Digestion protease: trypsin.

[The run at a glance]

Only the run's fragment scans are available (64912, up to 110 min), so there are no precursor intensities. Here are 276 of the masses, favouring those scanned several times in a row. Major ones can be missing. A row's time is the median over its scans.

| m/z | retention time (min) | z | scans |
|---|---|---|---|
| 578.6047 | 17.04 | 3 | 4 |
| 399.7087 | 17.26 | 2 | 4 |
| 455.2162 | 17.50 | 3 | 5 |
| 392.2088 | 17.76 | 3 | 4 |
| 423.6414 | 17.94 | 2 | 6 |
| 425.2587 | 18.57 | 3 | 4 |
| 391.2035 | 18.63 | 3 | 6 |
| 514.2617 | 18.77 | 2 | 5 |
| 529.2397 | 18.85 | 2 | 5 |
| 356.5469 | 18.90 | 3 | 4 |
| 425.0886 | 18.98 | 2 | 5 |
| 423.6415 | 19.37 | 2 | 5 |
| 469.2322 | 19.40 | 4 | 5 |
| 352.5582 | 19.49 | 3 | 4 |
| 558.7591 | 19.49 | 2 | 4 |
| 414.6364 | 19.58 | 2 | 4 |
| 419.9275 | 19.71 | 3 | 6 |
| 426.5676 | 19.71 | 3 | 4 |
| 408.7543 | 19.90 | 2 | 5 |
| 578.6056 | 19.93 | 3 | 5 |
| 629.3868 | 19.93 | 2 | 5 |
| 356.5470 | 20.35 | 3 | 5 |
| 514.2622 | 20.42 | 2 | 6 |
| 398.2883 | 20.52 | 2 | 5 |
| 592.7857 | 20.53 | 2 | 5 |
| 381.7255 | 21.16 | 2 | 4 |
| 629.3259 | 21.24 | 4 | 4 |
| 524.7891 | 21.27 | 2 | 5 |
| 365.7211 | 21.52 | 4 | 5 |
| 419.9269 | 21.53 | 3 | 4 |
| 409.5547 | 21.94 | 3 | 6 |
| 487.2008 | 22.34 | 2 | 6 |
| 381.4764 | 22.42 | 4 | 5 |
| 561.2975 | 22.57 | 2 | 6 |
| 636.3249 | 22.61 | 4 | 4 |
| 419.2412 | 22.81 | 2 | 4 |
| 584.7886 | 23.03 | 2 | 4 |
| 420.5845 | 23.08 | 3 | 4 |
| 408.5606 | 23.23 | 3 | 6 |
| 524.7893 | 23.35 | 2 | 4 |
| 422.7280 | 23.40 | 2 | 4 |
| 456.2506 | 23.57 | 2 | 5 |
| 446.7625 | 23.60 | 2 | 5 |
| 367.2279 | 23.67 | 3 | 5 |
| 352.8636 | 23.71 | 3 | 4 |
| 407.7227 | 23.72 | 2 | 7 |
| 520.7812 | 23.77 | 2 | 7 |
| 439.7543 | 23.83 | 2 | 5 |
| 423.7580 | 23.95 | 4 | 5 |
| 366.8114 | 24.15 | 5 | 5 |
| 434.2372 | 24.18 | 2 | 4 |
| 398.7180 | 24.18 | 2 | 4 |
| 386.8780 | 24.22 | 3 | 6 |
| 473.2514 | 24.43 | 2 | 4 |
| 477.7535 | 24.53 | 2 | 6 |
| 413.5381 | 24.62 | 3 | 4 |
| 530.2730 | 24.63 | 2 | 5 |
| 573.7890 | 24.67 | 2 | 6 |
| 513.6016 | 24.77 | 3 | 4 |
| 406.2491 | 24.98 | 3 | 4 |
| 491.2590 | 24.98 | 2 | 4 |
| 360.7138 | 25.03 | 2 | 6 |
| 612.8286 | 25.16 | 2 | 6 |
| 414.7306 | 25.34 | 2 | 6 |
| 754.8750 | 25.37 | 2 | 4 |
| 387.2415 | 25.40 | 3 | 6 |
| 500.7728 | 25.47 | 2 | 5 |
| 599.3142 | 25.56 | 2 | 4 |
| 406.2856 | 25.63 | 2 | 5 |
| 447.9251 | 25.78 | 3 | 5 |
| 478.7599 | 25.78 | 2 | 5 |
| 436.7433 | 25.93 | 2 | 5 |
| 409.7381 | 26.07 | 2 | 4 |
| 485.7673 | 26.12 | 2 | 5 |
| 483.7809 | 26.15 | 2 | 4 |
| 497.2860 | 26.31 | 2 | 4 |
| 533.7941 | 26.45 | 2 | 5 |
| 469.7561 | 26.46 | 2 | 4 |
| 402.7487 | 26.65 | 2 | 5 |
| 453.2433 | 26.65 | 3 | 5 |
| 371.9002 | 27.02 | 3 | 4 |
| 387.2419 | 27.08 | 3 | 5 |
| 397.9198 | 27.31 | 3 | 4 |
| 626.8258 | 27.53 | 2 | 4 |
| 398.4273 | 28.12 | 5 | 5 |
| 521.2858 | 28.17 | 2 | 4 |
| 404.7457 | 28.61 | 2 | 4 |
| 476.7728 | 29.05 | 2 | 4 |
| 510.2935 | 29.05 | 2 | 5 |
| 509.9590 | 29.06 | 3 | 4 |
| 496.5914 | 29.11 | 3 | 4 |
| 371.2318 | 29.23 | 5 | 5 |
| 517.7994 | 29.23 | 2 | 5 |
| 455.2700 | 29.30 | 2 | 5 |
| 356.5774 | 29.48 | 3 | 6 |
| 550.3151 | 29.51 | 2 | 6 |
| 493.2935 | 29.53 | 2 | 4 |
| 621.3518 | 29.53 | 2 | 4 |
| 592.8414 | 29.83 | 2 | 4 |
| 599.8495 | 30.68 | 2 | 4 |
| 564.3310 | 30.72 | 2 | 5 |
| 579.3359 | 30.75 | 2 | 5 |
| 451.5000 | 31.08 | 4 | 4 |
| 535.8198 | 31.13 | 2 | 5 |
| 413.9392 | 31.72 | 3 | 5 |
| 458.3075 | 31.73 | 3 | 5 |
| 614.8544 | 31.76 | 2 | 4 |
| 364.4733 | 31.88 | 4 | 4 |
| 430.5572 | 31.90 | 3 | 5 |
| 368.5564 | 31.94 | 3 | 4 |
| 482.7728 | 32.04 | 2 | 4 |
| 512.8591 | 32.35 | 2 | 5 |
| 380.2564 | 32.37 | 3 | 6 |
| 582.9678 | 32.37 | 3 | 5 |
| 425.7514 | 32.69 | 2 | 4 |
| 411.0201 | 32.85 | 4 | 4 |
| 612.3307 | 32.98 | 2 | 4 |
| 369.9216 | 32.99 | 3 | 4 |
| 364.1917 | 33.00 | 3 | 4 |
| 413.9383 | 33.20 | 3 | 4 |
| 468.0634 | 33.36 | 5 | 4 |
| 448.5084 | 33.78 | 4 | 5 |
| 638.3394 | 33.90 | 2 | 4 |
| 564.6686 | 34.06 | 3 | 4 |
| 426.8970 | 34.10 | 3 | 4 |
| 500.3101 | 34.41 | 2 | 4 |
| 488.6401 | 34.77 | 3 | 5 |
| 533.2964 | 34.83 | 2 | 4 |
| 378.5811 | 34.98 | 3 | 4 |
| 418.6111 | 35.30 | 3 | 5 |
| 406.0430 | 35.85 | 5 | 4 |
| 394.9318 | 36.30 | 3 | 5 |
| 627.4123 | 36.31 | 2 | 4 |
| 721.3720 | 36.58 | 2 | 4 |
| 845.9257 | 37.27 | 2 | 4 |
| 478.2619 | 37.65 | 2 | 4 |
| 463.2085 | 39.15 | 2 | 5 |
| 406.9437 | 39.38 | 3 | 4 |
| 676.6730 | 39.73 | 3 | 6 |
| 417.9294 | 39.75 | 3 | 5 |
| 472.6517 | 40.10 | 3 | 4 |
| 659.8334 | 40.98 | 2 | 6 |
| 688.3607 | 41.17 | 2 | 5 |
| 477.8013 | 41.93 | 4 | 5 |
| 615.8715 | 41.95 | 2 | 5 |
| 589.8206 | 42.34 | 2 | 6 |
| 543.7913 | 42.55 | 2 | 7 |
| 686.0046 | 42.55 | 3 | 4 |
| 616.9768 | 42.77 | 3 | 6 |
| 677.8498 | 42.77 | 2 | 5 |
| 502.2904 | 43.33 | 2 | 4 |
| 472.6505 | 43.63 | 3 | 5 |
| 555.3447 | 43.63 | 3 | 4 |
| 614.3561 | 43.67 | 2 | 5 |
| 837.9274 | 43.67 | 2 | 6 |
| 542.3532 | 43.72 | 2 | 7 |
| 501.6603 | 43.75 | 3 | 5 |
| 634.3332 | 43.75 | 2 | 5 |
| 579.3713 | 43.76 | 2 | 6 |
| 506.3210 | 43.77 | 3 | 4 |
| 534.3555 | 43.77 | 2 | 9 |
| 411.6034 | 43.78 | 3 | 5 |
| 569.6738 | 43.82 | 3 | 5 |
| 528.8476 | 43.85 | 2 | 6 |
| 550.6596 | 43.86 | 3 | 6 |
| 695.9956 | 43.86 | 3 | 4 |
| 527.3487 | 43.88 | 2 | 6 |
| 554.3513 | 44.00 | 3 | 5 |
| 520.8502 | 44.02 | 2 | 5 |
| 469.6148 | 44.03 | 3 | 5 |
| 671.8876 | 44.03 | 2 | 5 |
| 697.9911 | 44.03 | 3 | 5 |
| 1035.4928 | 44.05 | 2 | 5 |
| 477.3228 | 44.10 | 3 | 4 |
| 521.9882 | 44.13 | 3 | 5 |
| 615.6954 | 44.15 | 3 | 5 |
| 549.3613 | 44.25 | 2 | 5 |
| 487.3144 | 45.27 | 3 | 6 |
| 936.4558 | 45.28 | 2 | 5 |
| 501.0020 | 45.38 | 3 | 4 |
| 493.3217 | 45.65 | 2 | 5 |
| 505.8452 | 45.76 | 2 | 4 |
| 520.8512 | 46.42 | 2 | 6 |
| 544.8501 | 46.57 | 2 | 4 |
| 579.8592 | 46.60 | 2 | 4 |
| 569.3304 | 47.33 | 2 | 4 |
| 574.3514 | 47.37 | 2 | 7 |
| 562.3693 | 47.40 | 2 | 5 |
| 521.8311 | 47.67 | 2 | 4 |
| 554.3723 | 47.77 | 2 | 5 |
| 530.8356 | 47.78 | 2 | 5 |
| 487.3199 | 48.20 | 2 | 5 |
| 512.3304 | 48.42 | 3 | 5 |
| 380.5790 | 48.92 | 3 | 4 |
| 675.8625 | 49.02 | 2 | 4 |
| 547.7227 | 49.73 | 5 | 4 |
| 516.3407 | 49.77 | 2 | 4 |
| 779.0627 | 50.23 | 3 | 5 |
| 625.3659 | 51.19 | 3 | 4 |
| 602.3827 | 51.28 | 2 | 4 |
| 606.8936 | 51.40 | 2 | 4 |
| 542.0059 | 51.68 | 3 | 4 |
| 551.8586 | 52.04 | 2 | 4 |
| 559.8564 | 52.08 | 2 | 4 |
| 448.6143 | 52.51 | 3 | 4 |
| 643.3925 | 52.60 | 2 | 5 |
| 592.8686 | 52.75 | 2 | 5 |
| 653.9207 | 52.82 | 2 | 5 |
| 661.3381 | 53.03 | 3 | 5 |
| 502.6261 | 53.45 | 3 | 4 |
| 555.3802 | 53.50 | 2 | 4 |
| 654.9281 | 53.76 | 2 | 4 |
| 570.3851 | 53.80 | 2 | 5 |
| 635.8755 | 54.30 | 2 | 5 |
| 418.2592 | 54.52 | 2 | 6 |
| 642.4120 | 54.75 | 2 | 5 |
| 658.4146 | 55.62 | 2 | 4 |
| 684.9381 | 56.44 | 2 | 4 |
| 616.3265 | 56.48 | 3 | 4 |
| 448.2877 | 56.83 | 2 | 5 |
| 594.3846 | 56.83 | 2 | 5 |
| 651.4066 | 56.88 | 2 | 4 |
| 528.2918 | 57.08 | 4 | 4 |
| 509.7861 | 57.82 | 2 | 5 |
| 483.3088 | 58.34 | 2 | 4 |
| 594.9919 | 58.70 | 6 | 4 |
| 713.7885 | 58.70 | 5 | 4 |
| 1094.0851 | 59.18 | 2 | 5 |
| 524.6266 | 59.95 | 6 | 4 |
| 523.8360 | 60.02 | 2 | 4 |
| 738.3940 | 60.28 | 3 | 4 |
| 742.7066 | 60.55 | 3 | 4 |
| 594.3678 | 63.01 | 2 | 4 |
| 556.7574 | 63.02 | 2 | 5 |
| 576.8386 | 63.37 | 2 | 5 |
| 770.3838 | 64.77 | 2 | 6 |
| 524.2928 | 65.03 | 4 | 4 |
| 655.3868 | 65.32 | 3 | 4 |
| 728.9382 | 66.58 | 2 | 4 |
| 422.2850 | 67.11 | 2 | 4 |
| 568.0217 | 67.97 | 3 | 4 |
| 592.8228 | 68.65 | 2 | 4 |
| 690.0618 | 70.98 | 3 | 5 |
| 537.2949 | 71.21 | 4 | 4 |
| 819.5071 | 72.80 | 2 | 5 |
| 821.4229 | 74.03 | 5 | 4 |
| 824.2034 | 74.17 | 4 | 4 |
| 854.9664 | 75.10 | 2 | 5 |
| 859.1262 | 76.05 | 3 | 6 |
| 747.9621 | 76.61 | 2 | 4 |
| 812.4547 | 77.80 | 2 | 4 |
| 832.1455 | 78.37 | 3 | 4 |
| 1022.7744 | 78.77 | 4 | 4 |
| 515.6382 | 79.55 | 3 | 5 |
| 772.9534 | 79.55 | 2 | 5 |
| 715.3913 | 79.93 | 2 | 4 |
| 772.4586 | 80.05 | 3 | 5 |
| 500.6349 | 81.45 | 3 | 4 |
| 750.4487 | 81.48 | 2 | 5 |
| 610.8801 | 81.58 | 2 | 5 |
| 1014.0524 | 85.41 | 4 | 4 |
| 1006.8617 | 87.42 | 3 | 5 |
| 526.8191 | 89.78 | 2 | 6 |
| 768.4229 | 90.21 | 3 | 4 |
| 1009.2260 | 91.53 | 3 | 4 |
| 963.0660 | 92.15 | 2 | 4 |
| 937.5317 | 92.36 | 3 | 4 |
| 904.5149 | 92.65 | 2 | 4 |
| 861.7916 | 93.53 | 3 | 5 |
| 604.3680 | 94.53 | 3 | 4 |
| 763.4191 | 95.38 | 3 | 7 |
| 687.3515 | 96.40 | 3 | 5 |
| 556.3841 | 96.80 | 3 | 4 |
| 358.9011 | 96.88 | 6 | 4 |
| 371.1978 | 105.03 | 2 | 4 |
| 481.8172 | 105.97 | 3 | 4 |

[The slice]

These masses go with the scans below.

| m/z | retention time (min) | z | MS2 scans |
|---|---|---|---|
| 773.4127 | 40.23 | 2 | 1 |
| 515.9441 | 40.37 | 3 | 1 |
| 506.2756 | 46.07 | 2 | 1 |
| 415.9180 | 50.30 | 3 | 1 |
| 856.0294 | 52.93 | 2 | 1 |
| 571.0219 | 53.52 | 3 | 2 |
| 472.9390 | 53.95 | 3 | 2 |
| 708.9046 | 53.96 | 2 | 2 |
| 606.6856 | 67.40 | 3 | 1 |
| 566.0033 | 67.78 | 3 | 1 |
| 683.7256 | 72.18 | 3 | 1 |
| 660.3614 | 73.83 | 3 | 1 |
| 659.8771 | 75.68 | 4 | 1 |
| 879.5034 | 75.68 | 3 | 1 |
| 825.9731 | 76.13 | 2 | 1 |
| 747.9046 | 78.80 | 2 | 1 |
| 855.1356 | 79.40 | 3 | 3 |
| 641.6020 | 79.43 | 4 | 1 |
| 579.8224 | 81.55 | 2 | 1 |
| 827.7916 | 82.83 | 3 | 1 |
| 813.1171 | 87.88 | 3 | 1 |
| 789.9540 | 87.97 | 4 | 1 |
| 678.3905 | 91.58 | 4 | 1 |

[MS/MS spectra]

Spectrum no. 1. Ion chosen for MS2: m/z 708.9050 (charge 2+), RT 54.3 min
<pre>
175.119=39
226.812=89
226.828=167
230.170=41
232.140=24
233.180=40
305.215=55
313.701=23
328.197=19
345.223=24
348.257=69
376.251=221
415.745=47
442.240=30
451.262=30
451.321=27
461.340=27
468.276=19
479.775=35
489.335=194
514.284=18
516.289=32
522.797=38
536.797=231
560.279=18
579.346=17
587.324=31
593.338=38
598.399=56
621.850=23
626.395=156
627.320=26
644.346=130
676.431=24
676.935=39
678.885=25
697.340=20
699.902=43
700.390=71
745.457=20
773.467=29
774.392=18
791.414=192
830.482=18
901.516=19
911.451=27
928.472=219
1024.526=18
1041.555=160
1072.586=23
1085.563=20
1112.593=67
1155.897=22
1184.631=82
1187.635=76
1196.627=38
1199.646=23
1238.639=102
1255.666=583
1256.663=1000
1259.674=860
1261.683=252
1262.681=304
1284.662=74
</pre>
Proposed peptide: [TMTpro]-ALHFGAGNIGR
Confidence: 99%
Alternative assignments: n/a
Interpreted peaks: b8^2 (536.80); b1 (376.25); y9 (928.47); b2 (489.34); y8 (791.41); y10 (1041.56); b3 (626.40); y7 (644.35); precursor-NH3^2 (700.39); a1 (348.26); a3 (598.40); intact tag (305.22); b5^2 (415.75); precursor-H2O^2 (699.90); y1 (175.12); b9^2 (593.34); b7^2 (479.78); y5 (516.29); y6 (587.32); b6^2 (451.26); y4-NH3 (442.24); b4 (773.47); y9-NH3 (911.45); a2 (461.34); y7-NH3 (627.32); y2 (232.14); y3 (345.22); b10^2 (621.85); b8 (1072.59); b6 (901.52); y3-NH3 (328.20); y8-NH3 (774.39); b5 (830.48); y10-NH3 (1024.53)

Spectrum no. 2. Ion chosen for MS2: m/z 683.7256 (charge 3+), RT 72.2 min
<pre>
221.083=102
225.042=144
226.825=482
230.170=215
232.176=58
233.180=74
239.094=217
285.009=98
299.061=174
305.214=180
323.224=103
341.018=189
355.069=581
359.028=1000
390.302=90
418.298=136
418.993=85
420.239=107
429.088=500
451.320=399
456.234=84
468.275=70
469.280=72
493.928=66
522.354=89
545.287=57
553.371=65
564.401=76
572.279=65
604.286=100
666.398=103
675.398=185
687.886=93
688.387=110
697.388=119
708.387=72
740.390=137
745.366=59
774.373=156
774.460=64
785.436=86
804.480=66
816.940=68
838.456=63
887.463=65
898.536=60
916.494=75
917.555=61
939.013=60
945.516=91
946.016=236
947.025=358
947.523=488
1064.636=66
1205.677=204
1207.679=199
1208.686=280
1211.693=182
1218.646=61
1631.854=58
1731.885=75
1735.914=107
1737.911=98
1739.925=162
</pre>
Proposed peptide: [TMTpro]-LAADYFSEQLK[TMTpro]R
Confidence: 90%
Alternative assignments: n/a
Interpreted peaks: b4 (675.40); y7 (1211.69); intact tag (305.21); b1 (418.30); y8^2 iso1 (688.39); y8^2 (687.89); a1 (390.30); y6 (1064.64); b5 (838.46); y11 (1631.85)

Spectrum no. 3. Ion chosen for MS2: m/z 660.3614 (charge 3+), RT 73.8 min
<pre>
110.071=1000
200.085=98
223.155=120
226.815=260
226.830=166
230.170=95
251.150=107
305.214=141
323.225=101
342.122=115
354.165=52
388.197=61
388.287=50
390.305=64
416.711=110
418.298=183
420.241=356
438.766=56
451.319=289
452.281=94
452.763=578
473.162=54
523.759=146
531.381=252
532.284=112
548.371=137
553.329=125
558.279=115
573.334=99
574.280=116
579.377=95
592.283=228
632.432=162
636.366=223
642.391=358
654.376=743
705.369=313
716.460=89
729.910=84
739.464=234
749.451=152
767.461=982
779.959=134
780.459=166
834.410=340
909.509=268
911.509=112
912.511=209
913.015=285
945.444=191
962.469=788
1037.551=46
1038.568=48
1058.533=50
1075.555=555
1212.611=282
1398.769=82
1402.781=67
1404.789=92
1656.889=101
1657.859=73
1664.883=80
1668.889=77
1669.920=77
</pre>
Proposed peptide: [TMTpro]-FTTIHIQELAC[Carbamidomethyl]VSR
Confidence: 99%
Alternative assignments: n/a
Interpreted peaks: imm H (110.07); b4 (767.46); y8 (962.47); b3 (654.38); b5^2 (452.76); y9 (1075.56); y7 (834.41); y6 (705.37); y10 (1212.61); a4 (739.46); y5 (592.28); b3-H2O (636.37); y8-NH3 (945.44); b4-H2O (749.45); intact tag (305.21); b2 (553.33); internal IH-CO (223.16); y5-H2O (574.28); internal IH (251.15); b7^2 (573.33); b1 (452.28); b10^2 (729.91); y9-NH3 (1058.53)

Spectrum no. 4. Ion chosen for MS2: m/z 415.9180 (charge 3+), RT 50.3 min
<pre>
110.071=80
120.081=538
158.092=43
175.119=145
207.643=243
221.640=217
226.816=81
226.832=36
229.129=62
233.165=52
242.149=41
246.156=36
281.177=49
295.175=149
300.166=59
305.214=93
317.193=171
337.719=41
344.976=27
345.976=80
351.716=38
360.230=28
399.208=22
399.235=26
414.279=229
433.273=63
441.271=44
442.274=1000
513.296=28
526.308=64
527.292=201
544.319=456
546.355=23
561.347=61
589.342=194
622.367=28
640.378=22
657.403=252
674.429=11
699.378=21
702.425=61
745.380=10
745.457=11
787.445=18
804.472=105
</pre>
Proposed peptide: [TMTpro]-HFLQVAAR
Confidence: 99%
Alternative assignments: n/a
Interpreted peaks: b1 (442.27); imm F (120.08); y5 (544.32); y6 (657.40); a1 (414.28); b1^2 (221.64); y5-NH3 (527.29); b2 (589.34); y3 (317.19); b2^2 (295.18); y1 (175.12); y7 (804.47); intact tag (305.21); imm H (110.07); y2-NH3 (229.13); b3 (702.43); a2 (561.35); y3-NH3 (300.17); y1-NH3 (158.09); internal LQ (242.15); b3^2 (351.72); y2 (246.16); y4-NH3 (399.24); y6-NH3 (640.38); y7-NH3 (787.45); a3 (674.43)

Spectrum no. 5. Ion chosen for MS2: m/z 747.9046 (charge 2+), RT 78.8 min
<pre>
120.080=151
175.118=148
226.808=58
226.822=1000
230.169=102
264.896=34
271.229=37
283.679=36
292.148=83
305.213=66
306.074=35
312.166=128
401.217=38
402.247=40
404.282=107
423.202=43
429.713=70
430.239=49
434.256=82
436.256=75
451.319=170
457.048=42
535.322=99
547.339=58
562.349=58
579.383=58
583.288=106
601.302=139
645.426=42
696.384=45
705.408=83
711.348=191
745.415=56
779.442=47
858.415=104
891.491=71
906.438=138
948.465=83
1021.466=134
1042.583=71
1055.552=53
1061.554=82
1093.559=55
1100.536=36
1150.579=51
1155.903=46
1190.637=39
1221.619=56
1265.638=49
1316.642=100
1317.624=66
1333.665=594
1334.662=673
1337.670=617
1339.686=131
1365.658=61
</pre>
Proposed peptide: [TMTpro]-ELSAWMAGAVR
Confidence: 90%
Alternative assignments: n/a
Interpreted peaks: y1 (175.12); b4 (705.41); y9 (948.47); y10 (1061.55); b1 (434.26); b5 (891.49); intact tag (305.21); b2 (547.34); b9 (1221.62); b7 (1093.56); b8 (1150.58); y4 (402.25)
Probably mixed in: [TMTpro]-MM[Oxidation]QFMTMDGTFGNPASR [z=3] - y4 (430.24); b2 (583.29); y6 (601.30); b3 (711.35); b4 (858.42); y9 (906.44); y10 (1021.47)

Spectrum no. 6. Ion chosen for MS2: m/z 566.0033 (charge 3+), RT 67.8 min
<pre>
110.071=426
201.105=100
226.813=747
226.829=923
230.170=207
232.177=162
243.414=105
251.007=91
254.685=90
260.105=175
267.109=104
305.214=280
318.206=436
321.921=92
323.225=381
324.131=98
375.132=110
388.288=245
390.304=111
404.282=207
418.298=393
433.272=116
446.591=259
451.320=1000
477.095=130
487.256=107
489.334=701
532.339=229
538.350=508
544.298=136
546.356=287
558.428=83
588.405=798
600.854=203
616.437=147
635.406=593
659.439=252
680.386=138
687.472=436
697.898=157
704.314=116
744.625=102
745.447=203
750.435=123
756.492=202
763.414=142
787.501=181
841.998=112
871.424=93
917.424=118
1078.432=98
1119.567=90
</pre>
Proposed peptide: [TMTpro]-IAVVC[Carbamidomethyl]VDPSK[TMTpro]
Confidence: 99%
Alternative assignments: n/a
Interpreted peaks: y1 (451.32); b3 (588.41); b2 (489.33); y3 (635.41); y2 (538.35); y3^2 (318.21); b4 (687.47); b1 (418.30); intact tag (305.21); y4 (750.44); a1 (390.30); internal C[Carbamidomethyl]VD (375.13)

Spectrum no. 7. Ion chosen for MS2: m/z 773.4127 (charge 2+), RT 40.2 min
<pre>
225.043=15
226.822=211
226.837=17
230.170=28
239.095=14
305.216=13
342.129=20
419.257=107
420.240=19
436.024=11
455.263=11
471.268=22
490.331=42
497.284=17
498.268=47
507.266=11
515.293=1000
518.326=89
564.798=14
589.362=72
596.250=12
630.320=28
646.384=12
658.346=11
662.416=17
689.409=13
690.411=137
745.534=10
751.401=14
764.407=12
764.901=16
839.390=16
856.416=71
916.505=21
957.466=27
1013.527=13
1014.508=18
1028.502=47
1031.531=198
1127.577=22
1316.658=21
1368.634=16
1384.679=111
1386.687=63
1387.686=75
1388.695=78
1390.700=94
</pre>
Proposed peptide: [TMTpro]-NVATPEDPATAR
Confidence: 99%
Alternative assignments: n/a
Interpreted peaks: y5 (515.29); b7 (1031.53); b4 (690.41); b1 (419.26); b2 (518.33); b3 (589.36); y8 (856.42); y10 (1028.50); y5-NH3 (498.27); a2 (490.33); y6 (630.32); y9 (957.47); y11 (1127.58); b6 (916.51); internal PED (342.13); b7-NH3 (1014.51); a4 (662.42); y5-H2O (497.28); precursor-NH3^2 (764.90); y8-NH3 (839.39); b7-H2O (1013.53); intact tag (305.22); precursor-H2O^2 (764.41)

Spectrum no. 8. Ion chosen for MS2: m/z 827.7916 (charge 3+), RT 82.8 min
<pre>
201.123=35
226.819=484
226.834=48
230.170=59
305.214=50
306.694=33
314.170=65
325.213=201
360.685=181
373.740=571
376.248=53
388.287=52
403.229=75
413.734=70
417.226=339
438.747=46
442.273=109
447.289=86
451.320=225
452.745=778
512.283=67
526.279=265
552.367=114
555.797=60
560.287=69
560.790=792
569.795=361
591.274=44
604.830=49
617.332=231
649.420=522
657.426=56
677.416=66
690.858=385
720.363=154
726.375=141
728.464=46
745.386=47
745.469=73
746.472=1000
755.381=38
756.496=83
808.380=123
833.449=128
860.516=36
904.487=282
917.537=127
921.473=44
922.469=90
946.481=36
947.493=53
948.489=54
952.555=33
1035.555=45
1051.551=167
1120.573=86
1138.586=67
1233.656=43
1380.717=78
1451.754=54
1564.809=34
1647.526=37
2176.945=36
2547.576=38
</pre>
Proposed peptide: [TMTpro]-HYDLAFSLEALGNPPTK[TMTpro]
Confidence: 99%
Alternative assignments: n/a
Interpreted peaks: y4 (746.47); b7-H2O^2 (560.79); b5^2 (452.75); y4^2 (373.74); y3 (649.42); b9^2 (690.86); b7^2 (569.80); b4^2 (417.23); b5 (904.49); b6^2 (526.28); b8-H2O^2 (617.33); y1 (451.32); y3^2 (325.21); b3^2 (360.69); b6 (1051.55); b3 (720.36); b10^2 (726.38); b4 (833.45); y6 (917.54); y2 (552.37); b1 (442.27); b7-H2O (1120.57); b9 (1380.72); b7 (1138.59); internal LEA (314.17); b10 (1451.75); intact tag (305.21); y4-H2O (728.46); b8-H2O (1233.66); y5 (860.52); internal SL (201.12)

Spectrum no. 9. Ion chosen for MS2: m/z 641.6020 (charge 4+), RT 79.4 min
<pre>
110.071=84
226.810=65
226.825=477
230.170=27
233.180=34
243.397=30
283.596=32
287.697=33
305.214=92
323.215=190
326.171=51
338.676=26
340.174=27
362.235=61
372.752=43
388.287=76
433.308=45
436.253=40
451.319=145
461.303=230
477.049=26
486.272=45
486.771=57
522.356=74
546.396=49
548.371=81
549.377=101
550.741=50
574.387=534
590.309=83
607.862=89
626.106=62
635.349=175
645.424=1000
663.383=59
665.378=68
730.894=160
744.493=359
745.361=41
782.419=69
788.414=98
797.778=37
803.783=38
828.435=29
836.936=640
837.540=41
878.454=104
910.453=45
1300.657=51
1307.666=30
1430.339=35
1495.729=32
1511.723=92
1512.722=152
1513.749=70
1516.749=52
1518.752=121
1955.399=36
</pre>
Proposed peptide: [TMTpro]-GVLAVM[Oxidation]PDMDK[TMTpro]FPYTVR
Confidence: 99%
Alternative assignments: n/a
Interpreted peaks: b4 (645.42); y11^2 (836.94); b3 (574.39); b5 (744.49); b2 (461.30); y5 (635.35); y9^2 (730.89); y12-CH4SO^2 (878.45); y10^2 (788.41); intact tag (305.21); y7^2 (607.86); y6 (782.42); y8^2 (665.38); b1 (362.24); a3 (546.40); a2 (433.31); y12^2 (910.45)

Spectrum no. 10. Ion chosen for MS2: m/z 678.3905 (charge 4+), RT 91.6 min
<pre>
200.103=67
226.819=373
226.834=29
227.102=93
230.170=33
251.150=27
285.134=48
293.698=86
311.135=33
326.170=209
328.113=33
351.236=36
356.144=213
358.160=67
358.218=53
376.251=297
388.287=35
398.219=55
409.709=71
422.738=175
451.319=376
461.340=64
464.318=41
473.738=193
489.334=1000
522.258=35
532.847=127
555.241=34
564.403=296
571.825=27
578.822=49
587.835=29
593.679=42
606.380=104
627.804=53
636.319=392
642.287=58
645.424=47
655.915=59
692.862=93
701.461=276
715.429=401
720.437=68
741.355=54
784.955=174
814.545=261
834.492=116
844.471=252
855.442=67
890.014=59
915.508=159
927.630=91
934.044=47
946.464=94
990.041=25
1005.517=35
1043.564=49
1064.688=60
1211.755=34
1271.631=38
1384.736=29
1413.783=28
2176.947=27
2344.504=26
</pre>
Proposed peptide: [TMTpro]-ALPEEAQVEEVFHILHLK[TMTpro]
Confidence: 99%
Alternative assignments: n/a
Interpreted peaks: b2 (489.33); b4 (715.43); y1 (451.32); b1 (376.25); y2 (564.40); y3 (701.46); y4 (814.55); b5 (844.47); internal PEE (356.14); y10^2 (784.96); b6 (915.51); y6^2 (532.85); y11^2 (834.49); y7^2 (606.38); internal PE (227.10); y5 (927.63); y9^2 (720.44); internal VEE (358.16); internal AQ (200.10); a2 (461.34); y6 (1064.69); y12-NH3^2 (890.01); y8^2 (655.92); internal FHI (398.22); b7 (1043.56); internal FH (285.13); y13^2 (934.04); y5^2 (464.32); y3^2 (351.24); y7 (1211.76); internal PEEAQ (555.24); internal HI (251.15); y14-NH3^2 (990.04)

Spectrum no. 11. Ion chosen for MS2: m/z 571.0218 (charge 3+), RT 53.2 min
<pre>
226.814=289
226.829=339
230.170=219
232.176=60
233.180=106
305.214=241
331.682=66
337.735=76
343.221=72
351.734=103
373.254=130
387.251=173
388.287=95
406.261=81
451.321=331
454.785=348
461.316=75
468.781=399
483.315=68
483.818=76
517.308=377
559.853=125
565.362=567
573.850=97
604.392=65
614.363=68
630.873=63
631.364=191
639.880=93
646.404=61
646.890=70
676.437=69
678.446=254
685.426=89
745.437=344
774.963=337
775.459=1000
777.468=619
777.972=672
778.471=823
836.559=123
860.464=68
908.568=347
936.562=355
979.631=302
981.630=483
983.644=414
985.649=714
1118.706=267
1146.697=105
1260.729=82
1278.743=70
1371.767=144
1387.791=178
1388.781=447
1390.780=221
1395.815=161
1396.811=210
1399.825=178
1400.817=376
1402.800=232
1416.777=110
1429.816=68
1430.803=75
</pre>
Proposed peptide: [TMTpro]-RQLAYPINK[TMTpro]
Confidence: 99%
Alternative assignments: n/a
Interpreted peaks: y2 (565.36); b5^2 (468.78); b6^2 (517.31); b5 (936.56); a5 (908.57); y1 (451.32); a7 (1118.71); y3 (678.45); intact tag (305.21); b4^2 (387.25); b7 (1146.70); b3^2 (351.73); b7^2 (573.85); b3-NH3 (685.43); b8 (1260.73); b1 (461.32); b3-NH3^2 (343.22); b8^2 (630.87)

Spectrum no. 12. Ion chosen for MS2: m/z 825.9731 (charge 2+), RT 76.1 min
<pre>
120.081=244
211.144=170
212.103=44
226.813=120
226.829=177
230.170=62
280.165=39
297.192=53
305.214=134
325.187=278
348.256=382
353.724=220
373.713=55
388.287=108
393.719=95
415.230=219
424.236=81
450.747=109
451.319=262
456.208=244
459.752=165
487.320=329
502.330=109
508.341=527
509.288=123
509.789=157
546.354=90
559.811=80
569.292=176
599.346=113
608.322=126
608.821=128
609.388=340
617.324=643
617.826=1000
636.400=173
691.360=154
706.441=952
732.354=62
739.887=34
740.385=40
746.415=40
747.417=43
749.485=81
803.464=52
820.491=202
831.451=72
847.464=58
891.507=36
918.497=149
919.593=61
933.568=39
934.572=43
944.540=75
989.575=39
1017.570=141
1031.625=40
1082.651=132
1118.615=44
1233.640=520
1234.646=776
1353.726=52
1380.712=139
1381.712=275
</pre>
Proposed peptide: [TMTpro]-C[Trioxidation]IYVAIGQK[TMTpro]
Confidence: 40%
Alternative assignments: n/a
Interpreted peaks: y1 (451.32); b1 (456.21); b2 (569.29); y3 (636.40); intact tag (305.21); y7 (1082.65); y4 (749.49); b3 (732.35); y6 (919.59)

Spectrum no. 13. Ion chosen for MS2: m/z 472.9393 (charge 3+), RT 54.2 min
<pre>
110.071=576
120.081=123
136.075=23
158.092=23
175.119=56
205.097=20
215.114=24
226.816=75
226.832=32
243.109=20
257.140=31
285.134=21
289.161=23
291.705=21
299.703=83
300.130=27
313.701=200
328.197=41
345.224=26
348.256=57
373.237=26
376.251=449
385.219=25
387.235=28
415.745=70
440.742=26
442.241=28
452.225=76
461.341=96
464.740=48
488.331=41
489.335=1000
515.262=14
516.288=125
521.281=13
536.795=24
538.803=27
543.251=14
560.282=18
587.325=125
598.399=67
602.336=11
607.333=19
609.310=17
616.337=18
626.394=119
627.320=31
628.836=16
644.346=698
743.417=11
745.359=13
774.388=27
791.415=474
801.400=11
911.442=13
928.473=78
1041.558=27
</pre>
Same neutral mass as scan 1, in a different charge state and at about the same time. The peaks in common include scan 1's y1, y3, y5, y6, y7, y8, y9 and y10.
Proposed peptide: [TMTpro]-ALHFGAGNIGR
Confidence: 99%
Alternative assignments: n/a
Interpreted peaks: b2 (489.34); y7 (644.35); imm H (110.07); y8 (791.42); b1 (376.25); b3^2 (313.70); y5 (516.29); y6 (587.33); imm F (120.08); b3 (626.39); a2 (461.34); y9 (928.47); b5^2 (415.75); a3 (598.40); a1 (348.26); y1 (175.12); y9^2 (464.74); y3-NH3 (328.20); y7-NH3 (627.32); internal HF-CO (257.14); y4-NH3 (442.24); b4^2 (387.24); y10 (1041.56); internal GAGN (300.13); y8-NH3 (774.39); y3 (345.22); b8^2 (536.80); y2-NH3 (215.11); y1-NH3 (158.09); internal HF (285.13); internal FG (205.10); internal AGN (243.11); y10^2 (521.28); y9-NH3 (911.44)

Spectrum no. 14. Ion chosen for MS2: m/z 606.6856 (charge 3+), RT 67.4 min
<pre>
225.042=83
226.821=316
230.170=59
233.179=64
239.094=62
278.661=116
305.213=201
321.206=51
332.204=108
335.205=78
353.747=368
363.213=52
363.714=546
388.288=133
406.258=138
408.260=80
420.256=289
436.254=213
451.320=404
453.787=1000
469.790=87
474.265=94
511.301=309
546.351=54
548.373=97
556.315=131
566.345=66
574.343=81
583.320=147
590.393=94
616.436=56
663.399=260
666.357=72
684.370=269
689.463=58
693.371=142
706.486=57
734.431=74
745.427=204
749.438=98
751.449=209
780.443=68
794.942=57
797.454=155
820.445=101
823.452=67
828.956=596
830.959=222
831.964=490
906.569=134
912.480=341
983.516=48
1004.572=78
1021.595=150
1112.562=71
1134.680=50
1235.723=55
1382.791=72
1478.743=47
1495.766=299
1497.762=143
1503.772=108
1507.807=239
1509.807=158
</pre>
Proposed peptide: [TMTpro]-MFTIN[Deamidated]AEVRK[TMTpro]
Confidence: 99%
Alternative assignments: n/a
Interpreted peaks: y5^2 (453.79); y1 (451.32); y3^2 (353.75); b5 (912.48); y6^2 (511.30); b3 (684.37); b1 (436.25); intact tag (305.21); b4 (797.45); y6 (1021.60); b2 (583.32); y5 (906.57); y2-NH3 (590.39); a1 (408.26); y6-NH3 (1004.57); b3-H2O (666.36); y9 (1382.79); b7 (1112.56); y3-NH3 (689.46); y3 (706.49); y8 (1235.72); y7 (1134.68); b6 (983.52)

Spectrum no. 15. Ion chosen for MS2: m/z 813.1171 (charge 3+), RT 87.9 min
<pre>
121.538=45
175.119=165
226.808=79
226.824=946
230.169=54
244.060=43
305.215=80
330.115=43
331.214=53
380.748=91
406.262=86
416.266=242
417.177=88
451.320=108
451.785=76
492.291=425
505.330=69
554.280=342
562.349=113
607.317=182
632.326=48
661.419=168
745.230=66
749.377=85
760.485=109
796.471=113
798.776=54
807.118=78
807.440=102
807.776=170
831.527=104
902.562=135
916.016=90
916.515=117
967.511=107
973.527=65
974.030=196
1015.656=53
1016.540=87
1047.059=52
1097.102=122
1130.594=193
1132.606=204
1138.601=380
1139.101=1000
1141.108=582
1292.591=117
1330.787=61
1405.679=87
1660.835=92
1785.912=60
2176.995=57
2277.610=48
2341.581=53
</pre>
Proposed peptide: [TMTpro]-TVGVVAALLSDTQRDDFVAR
Confidence: 99%
Alternative assignments: n/a
Interpreted peaks: y4 (492.29); y9^2 (554.28); y5 (607.32); precursor-NH3^3 iso1 (807.78); b4 (661.42); y1 (175.12); b7 (902.56); b15^2 iso1 (916.52); y11-NH3 (1292.59); b3 (562.35); b5 (760.49); b6 (831.53); precursor-NH3^3 (807.44); y15-NH3 (1660.84); b15^2 (916.02); y12-NH3 (1405.68); y19^2 (1016.54); b1 (406.26); intact tag (305.22); precursor-H2O^3 (807.12); b2 (505.33); b16^2 (973.53); b11 (1330.79); b8 (1015.66); b17^2 (1047.06)

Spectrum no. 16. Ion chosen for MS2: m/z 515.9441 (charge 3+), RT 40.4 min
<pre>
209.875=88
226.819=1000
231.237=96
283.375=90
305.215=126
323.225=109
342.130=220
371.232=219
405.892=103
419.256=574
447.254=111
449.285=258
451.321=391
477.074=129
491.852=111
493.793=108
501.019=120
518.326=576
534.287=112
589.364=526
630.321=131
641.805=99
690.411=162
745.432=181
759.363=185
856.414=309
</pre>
Same neutral mass as scan 7, at another charge and at about the same time. Recurring here: that scan's b1, b2, b3, b4, y6 and y8.
Proposed peptide: [TMTpro]-NVATPEDPATAR
Confidence: 99%
Alternative assignments: n/a
Interpreted peaks: b2 (518.33); b1 (419.26); b3 (589.36); y8 (856.41); internal PED (342.13); y7 (759.36); b4 (690.41); y6 (630.32); intact tag (305.22)

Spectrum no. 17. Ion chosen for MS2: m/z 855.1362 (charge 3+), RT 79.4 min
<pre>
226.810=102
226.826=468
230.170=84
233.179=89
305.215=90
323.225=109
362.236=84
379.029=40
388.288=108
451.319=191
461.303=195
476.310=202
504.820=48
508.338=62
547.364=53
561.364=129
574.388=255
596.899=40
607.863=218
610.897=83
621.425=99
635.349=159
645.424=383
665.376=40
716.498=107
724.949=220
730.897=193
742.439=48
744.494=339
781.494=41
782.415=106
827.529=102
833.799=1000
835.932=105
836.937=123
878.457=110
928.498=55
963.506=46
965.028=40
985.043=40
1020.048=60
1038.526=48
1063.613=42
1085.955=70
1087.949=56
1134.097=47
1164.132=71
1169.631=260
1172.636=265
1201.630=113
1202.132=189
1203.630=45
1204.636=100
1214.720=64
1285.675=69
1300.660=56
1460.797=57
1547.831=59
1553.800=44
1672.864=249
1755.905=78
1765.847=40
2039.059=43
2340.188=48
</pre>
The same neutral mass as scan 9, in a different charge state and at about the same time. The peaks in common include that scan's b4, b5, y5, y6, y7^2, y8^2, y9^2 and y11^2.
Proposed peptide: [TMTpro]-GVLAVM[Oxidation]PDMDK[TMTpro]FPYTVR
Confidence: 99%
Alternative assignments: n/a
Interpreted peaks: precursor-CH4SO^3 (833.80); b4 (645.42); b5 (744.49); b3 (574.39); y11 (1672.86); y7^2 (607.86); b2 (461.30); y9^2 (730.90); y5 (635.35); y11^2 (836.94); a5 (716.50); y6 (782.42); b6-CH4SO (827.53); intact tag (305.22); b1 (362.24); y12-CH4SO (1755.91); b10-CH4SO (1285.68); y7 (1214.72); y9 (1460.80); internal PDMDK[TMTpro]F (1038.53); b12^2 (965.03); y8^2 (665.38)

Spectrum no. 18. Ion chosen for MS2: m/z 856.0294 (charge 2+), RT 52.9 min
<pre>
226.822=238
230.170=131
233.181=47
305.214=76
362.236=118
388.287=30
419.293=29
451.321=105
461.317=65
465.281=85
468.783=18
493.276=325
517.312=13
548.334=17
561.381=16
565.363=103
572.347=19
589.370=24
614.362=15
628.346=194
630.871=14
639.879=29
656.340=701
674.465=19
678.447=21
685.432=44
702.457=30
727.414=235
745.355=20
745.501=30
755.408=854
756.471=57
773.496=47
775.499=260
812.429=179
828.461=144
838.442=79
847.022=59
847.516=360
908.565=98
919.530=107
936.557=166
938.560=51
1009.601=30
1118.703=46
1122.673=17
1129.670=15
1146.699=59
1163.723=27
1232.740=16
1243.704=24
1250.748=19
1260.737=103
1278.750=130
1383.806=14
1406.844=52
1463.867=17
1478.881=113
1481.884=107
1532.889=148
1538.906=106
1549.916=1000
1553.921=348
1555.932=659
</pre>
The same neutral mass as scan 11, at another charge and at about the same time. The peaks in common include scan 11's b5^2, b6^2, b7, b8, b8^2, y1, y2 and y3.
Proposed peptide: [TMTpro]-RQLAYPINK[TMTpro]
Confidence: 99%
Alternative assignments: n/a
Interpreted peaks: precursor-NH3^2 (847.52); y4 (775.50); b5 (936.56); b5-NH3 (919.53); y1 (451.32); y2 (565.36); b8 (1260.74); a5 (908.57); intact tag (305.21); b1 (461.32); precursor-H2O^2 (847.02); b7 (1146.70); b4-NH3 (756.47); y5 (938.56); b4 (773.50); a7 (1118.70); b3-NH3 (685.43); a4 (745.50); b3 (702.46); y6 (1009.60); b8-NH3 (1243.70); b2 (589.37); y3 (678.45); y8 (1250.75); a3 (674.47); b2-NH3 (572.35); b5^2 (468.78); y7 (1122.67); y2-NH3 (548.33); a8 (1232.74); a2 (561.38); b7-NH3 (1129.67); b8^2 (630.87); b6^2 (517.31)

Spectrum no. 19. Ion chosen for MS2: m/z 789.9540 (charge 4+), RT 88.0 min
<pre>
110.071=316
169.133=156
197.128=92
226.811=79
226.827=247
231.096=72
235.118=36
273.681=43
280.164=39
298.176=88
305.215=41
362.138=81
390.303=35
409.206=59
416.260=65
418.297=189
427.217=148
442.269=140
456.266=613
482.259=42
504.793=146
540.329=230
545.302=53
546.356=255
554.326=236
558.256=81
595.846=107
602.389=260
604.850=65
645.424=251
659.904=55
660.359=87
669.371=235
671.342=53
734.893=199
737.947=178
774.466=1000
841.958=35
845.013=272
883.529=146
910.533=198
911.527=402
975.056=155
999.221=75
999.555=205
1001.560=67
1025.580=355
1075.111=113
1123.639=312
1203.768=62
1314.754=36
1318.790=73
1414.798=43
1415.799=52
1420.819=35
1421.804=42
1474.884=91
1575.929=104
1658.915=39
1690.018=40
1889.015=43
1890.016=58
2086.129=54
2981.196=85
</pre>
Proposed peptide: [TMTpro]-IQVEHPVTEMITGVDLIK[TMTpro]EQLR
Confidence: 99%
Alternative assignments: n/a
Interpreted peaks: b4 (774.47); b5^2 (456.27); b5 (911.53); y15^2 (1025.58); imm H (110.07); y17^2 (1123.64); y12^2 (845.01); y7^2 (602.39); b2 (546.36); b3 (645.42); b7^2 (554.33); b9^2 (669.37); b10^2 (734.89); y13^2 (910.53); b1 (418.30); y10^2 (737.95); internal PV-CO (169.13); y14^2 (975.06); internal PVTE (427.22); a5 (883.53); b6^2 (504.79); y16^2 (1075.11); b8-H2O^2 (595.85); y11 (1575.93); internal PV (197.13); y10 (1474.88); internal PVT (298.18); b9-H2O^2 (660.36); internal TEM (362.14); internal PVTEM (558.26); y8 (1318.79); internal TE (231.10); b8^2 (604.85); y3 (416.26); y7 (1203.77); y8^2 (659.90); internal PVTEMI (671.34); y4 (545.30); intact tag (305.22); internal PVT-H2O (280.16); internal HP (235.12); a1 (390.30); b12^2 (841.96)

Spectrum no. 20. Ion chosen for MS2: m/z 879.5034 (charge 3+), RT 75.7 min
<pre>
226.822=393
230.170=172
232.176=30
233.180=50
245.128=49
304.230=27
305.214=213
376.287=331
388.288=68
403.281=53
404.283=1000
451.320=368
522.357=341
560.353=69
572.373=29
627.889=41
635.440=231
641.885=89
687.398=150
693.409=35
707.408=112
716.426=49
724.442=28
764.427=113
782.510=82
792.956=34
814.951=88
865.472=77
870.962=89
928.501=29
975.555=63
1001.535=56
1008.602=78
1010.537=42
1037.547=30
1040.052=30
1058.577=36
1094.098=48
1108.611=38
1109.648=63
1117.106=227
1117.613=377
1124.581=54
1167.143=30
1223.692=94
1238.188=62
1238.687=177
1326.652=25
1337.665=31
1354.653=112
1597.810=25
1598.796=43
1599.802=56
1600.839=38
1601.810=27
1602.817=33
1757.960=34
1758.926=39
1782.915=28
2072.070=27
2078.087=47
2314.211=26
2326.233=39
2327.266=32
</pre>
Proposed peptide: [TMTpro]-VPADK[TMTpro]YMNTEPFLAK[TMTpro]
Confidence: 99%
Alternative assignments: n/a
Interpreted peaks: b1 (404.28); y14^2 iso1 (1117.61); y1 (451.32); y2 (522.36); a1 (376.29); y3 (635.44); y14^2 (1117.11); intact tag (305.21); b4 (687.40); b8^2 (764.43); b7^2 (707.41); y8 (1223.69); b6^2 (641.89); b10-NH3^2 (870.96); b9^2 (814.95); y4 (782.51); y6 (1008.60); b5^2 (560.35); y7 (1109.65); y11^2 (975.56); b12^2 (1001.54); internal PF (245.13); internal PADK[TMTpro] (716.43); b3 (572.37)

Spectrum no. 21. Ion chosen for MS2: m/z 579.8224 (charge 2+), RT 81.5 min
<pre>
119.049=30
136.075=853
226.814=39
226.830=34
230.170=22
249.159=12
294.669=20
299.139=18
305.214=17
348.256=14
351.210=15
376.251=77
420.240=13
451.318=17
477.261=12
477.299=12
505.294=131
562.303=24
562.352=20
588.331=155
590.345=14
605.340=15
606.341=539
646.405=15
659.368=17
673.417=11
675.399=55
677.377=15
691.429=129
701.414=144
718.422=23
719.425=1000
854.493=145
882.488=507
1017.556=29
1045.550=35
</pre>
Proposed peptide: no reliable match

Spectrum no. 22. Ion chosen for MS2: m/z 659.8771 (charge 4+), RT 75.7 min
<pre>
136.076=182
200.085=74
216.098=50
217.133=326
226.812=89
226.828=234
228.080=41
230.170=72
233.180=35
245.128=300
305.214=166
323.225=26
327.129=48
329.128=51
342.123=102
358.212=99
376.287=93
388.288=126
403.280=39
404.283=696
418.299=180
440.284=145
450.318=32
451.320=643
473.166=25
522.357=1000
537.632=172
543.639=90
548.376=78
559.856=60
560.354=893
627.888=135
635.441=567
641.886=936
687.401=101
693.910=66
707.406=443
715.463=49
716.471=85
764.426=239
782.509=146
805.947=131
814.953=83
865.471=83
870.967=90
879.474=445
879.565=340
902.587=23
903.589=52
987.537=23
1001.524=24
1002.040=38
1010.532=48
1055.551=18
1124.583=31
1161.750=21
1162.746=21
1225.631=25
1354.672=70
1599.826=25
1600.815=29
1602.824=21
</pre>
Same neutral mass as scan 20, in a different charge state and at about the same time. Recurring here: scan 20's b7^2, b8^2, b9^2, b12^2, y1, y2, y3 and y4.
Proposed peptide: [TMTpro]-VPADK[TMTpro]YMNTEPFLAK[TMTpro]
Confidence: 99%
Alternative assignments: n/a
Interpreted peaks: y2 (522.36); b6^2 (641.89); b5^2 (560.35); b1 (404.28); y1 (451.32); y3 (635.44); b10^2 (879.47); b7^2 (707.41); y5 (879.57); internal PF-CO (217.13); internal PF (245.13); b8^2 (764.43); imm Y (136.08); intact tag (305.21); y4 (782.51); y5^2 (440.28); b9-H2O^2 (805.95); b4 (687.40); internal PFL (358.21); a1 (376.29); b10-NH3^2 (870.97); b9^2 (814.95); internal NT (216.10); internal PADK[TMTpro]YM (1010.53); b12^2 (1001.52)

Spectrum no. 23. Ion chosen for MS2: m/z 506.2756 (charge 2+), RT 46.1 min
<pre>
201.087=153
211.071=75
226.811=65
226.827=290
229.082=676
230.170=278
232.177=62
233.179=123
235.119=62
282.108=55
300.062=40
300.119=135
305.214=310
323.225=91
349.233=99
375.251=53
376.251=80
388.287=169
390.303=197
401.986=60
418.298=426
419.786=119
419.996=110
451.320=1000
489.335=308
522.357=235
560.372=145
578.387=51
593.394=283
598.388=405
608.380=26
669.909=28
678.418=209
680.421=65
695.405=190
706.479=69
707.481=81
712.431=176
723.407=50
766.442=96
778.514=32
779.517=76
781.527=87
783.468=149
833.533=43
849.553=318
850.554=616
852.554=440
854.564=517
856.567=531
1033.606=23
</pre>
Proposed peptide: no confident match

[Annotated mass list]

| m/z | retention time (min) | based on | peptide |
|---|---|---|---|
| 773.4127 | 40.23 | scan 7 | [TMTpro]-NVATPEDPATAR |
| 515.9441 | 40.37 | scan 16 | [TMTpro]-NVATPEDPATAR |
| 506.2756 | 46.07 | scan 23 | unassigned |
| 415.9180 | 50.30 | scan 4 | [TMTpro]-HFLQVAAR |
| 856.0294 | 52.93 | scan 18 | [TMTpro]-RQLAYPINK[TMTpro] |
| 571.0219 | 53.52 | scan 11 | [TMTpro]-RQLAYPINK[TMTpro] |
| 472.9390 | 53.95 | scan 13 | [TMTpro]-ALHFGAGNIGR |
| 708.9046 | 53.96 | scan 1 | [TMTpro]-ALHFGAGNIGR |
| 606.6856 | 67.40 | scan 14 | [TMTpro]-MFTIN[Deamidated]AEVRK[TMTpro] |
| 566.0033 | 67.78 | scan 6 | [TMTpro]-IAVVC[Carbamidomethyl]VDPSK[TMTpro] |
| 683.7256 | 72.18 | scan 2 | [TMTpro]-LAADYFSEQLK[TMTpro]R |
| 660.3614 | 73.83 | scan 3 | [TMTpro]-FTTIHIQELAC[Carbamidomethyl]VSR |
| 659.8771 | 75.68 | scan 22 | [TMTpro]-VPADK[TMTpro]YMNTEPFLAK[TMTpro] |
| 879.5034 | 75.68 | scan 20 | [TMTpro]-VPADK[TMTpro]YMNTEPFLAK[TMTpro] |
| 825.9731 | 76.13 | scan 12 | [TMTpro]-C[Trioxidation]IYVAIGQK[TMTpro] (only a guess) |
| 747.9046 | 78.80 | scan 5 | [TMTpro]-ELSAWMAGAVR |
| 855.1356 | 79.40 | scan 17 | [TMTpro]-GVLAVM[Oxidation]PDMDK[TMTpro]FPYTVR |
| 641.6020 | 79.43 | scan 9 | [TMTpro]-GVLAVM[Oxidation]PDMDK[TMTpro]FPYTVR |
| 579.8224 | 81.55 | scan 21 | unassigned |
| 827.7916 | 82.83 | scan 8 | [TMTpro]-HYDLAFSLEALGNPPTK[TMTpro] |
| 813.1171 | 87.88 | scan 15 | [TMTpro]-TVGVVAALLSDTQRDDFVAR |
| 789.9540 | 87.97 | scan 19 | [TMTpro]-IQVEHPVTEMITGVDLIK[TMTpro]EQLR |
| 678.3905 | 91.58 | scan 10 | [TMTpro]-ALPEEAQVEEVFHILHLK[TMTpro] |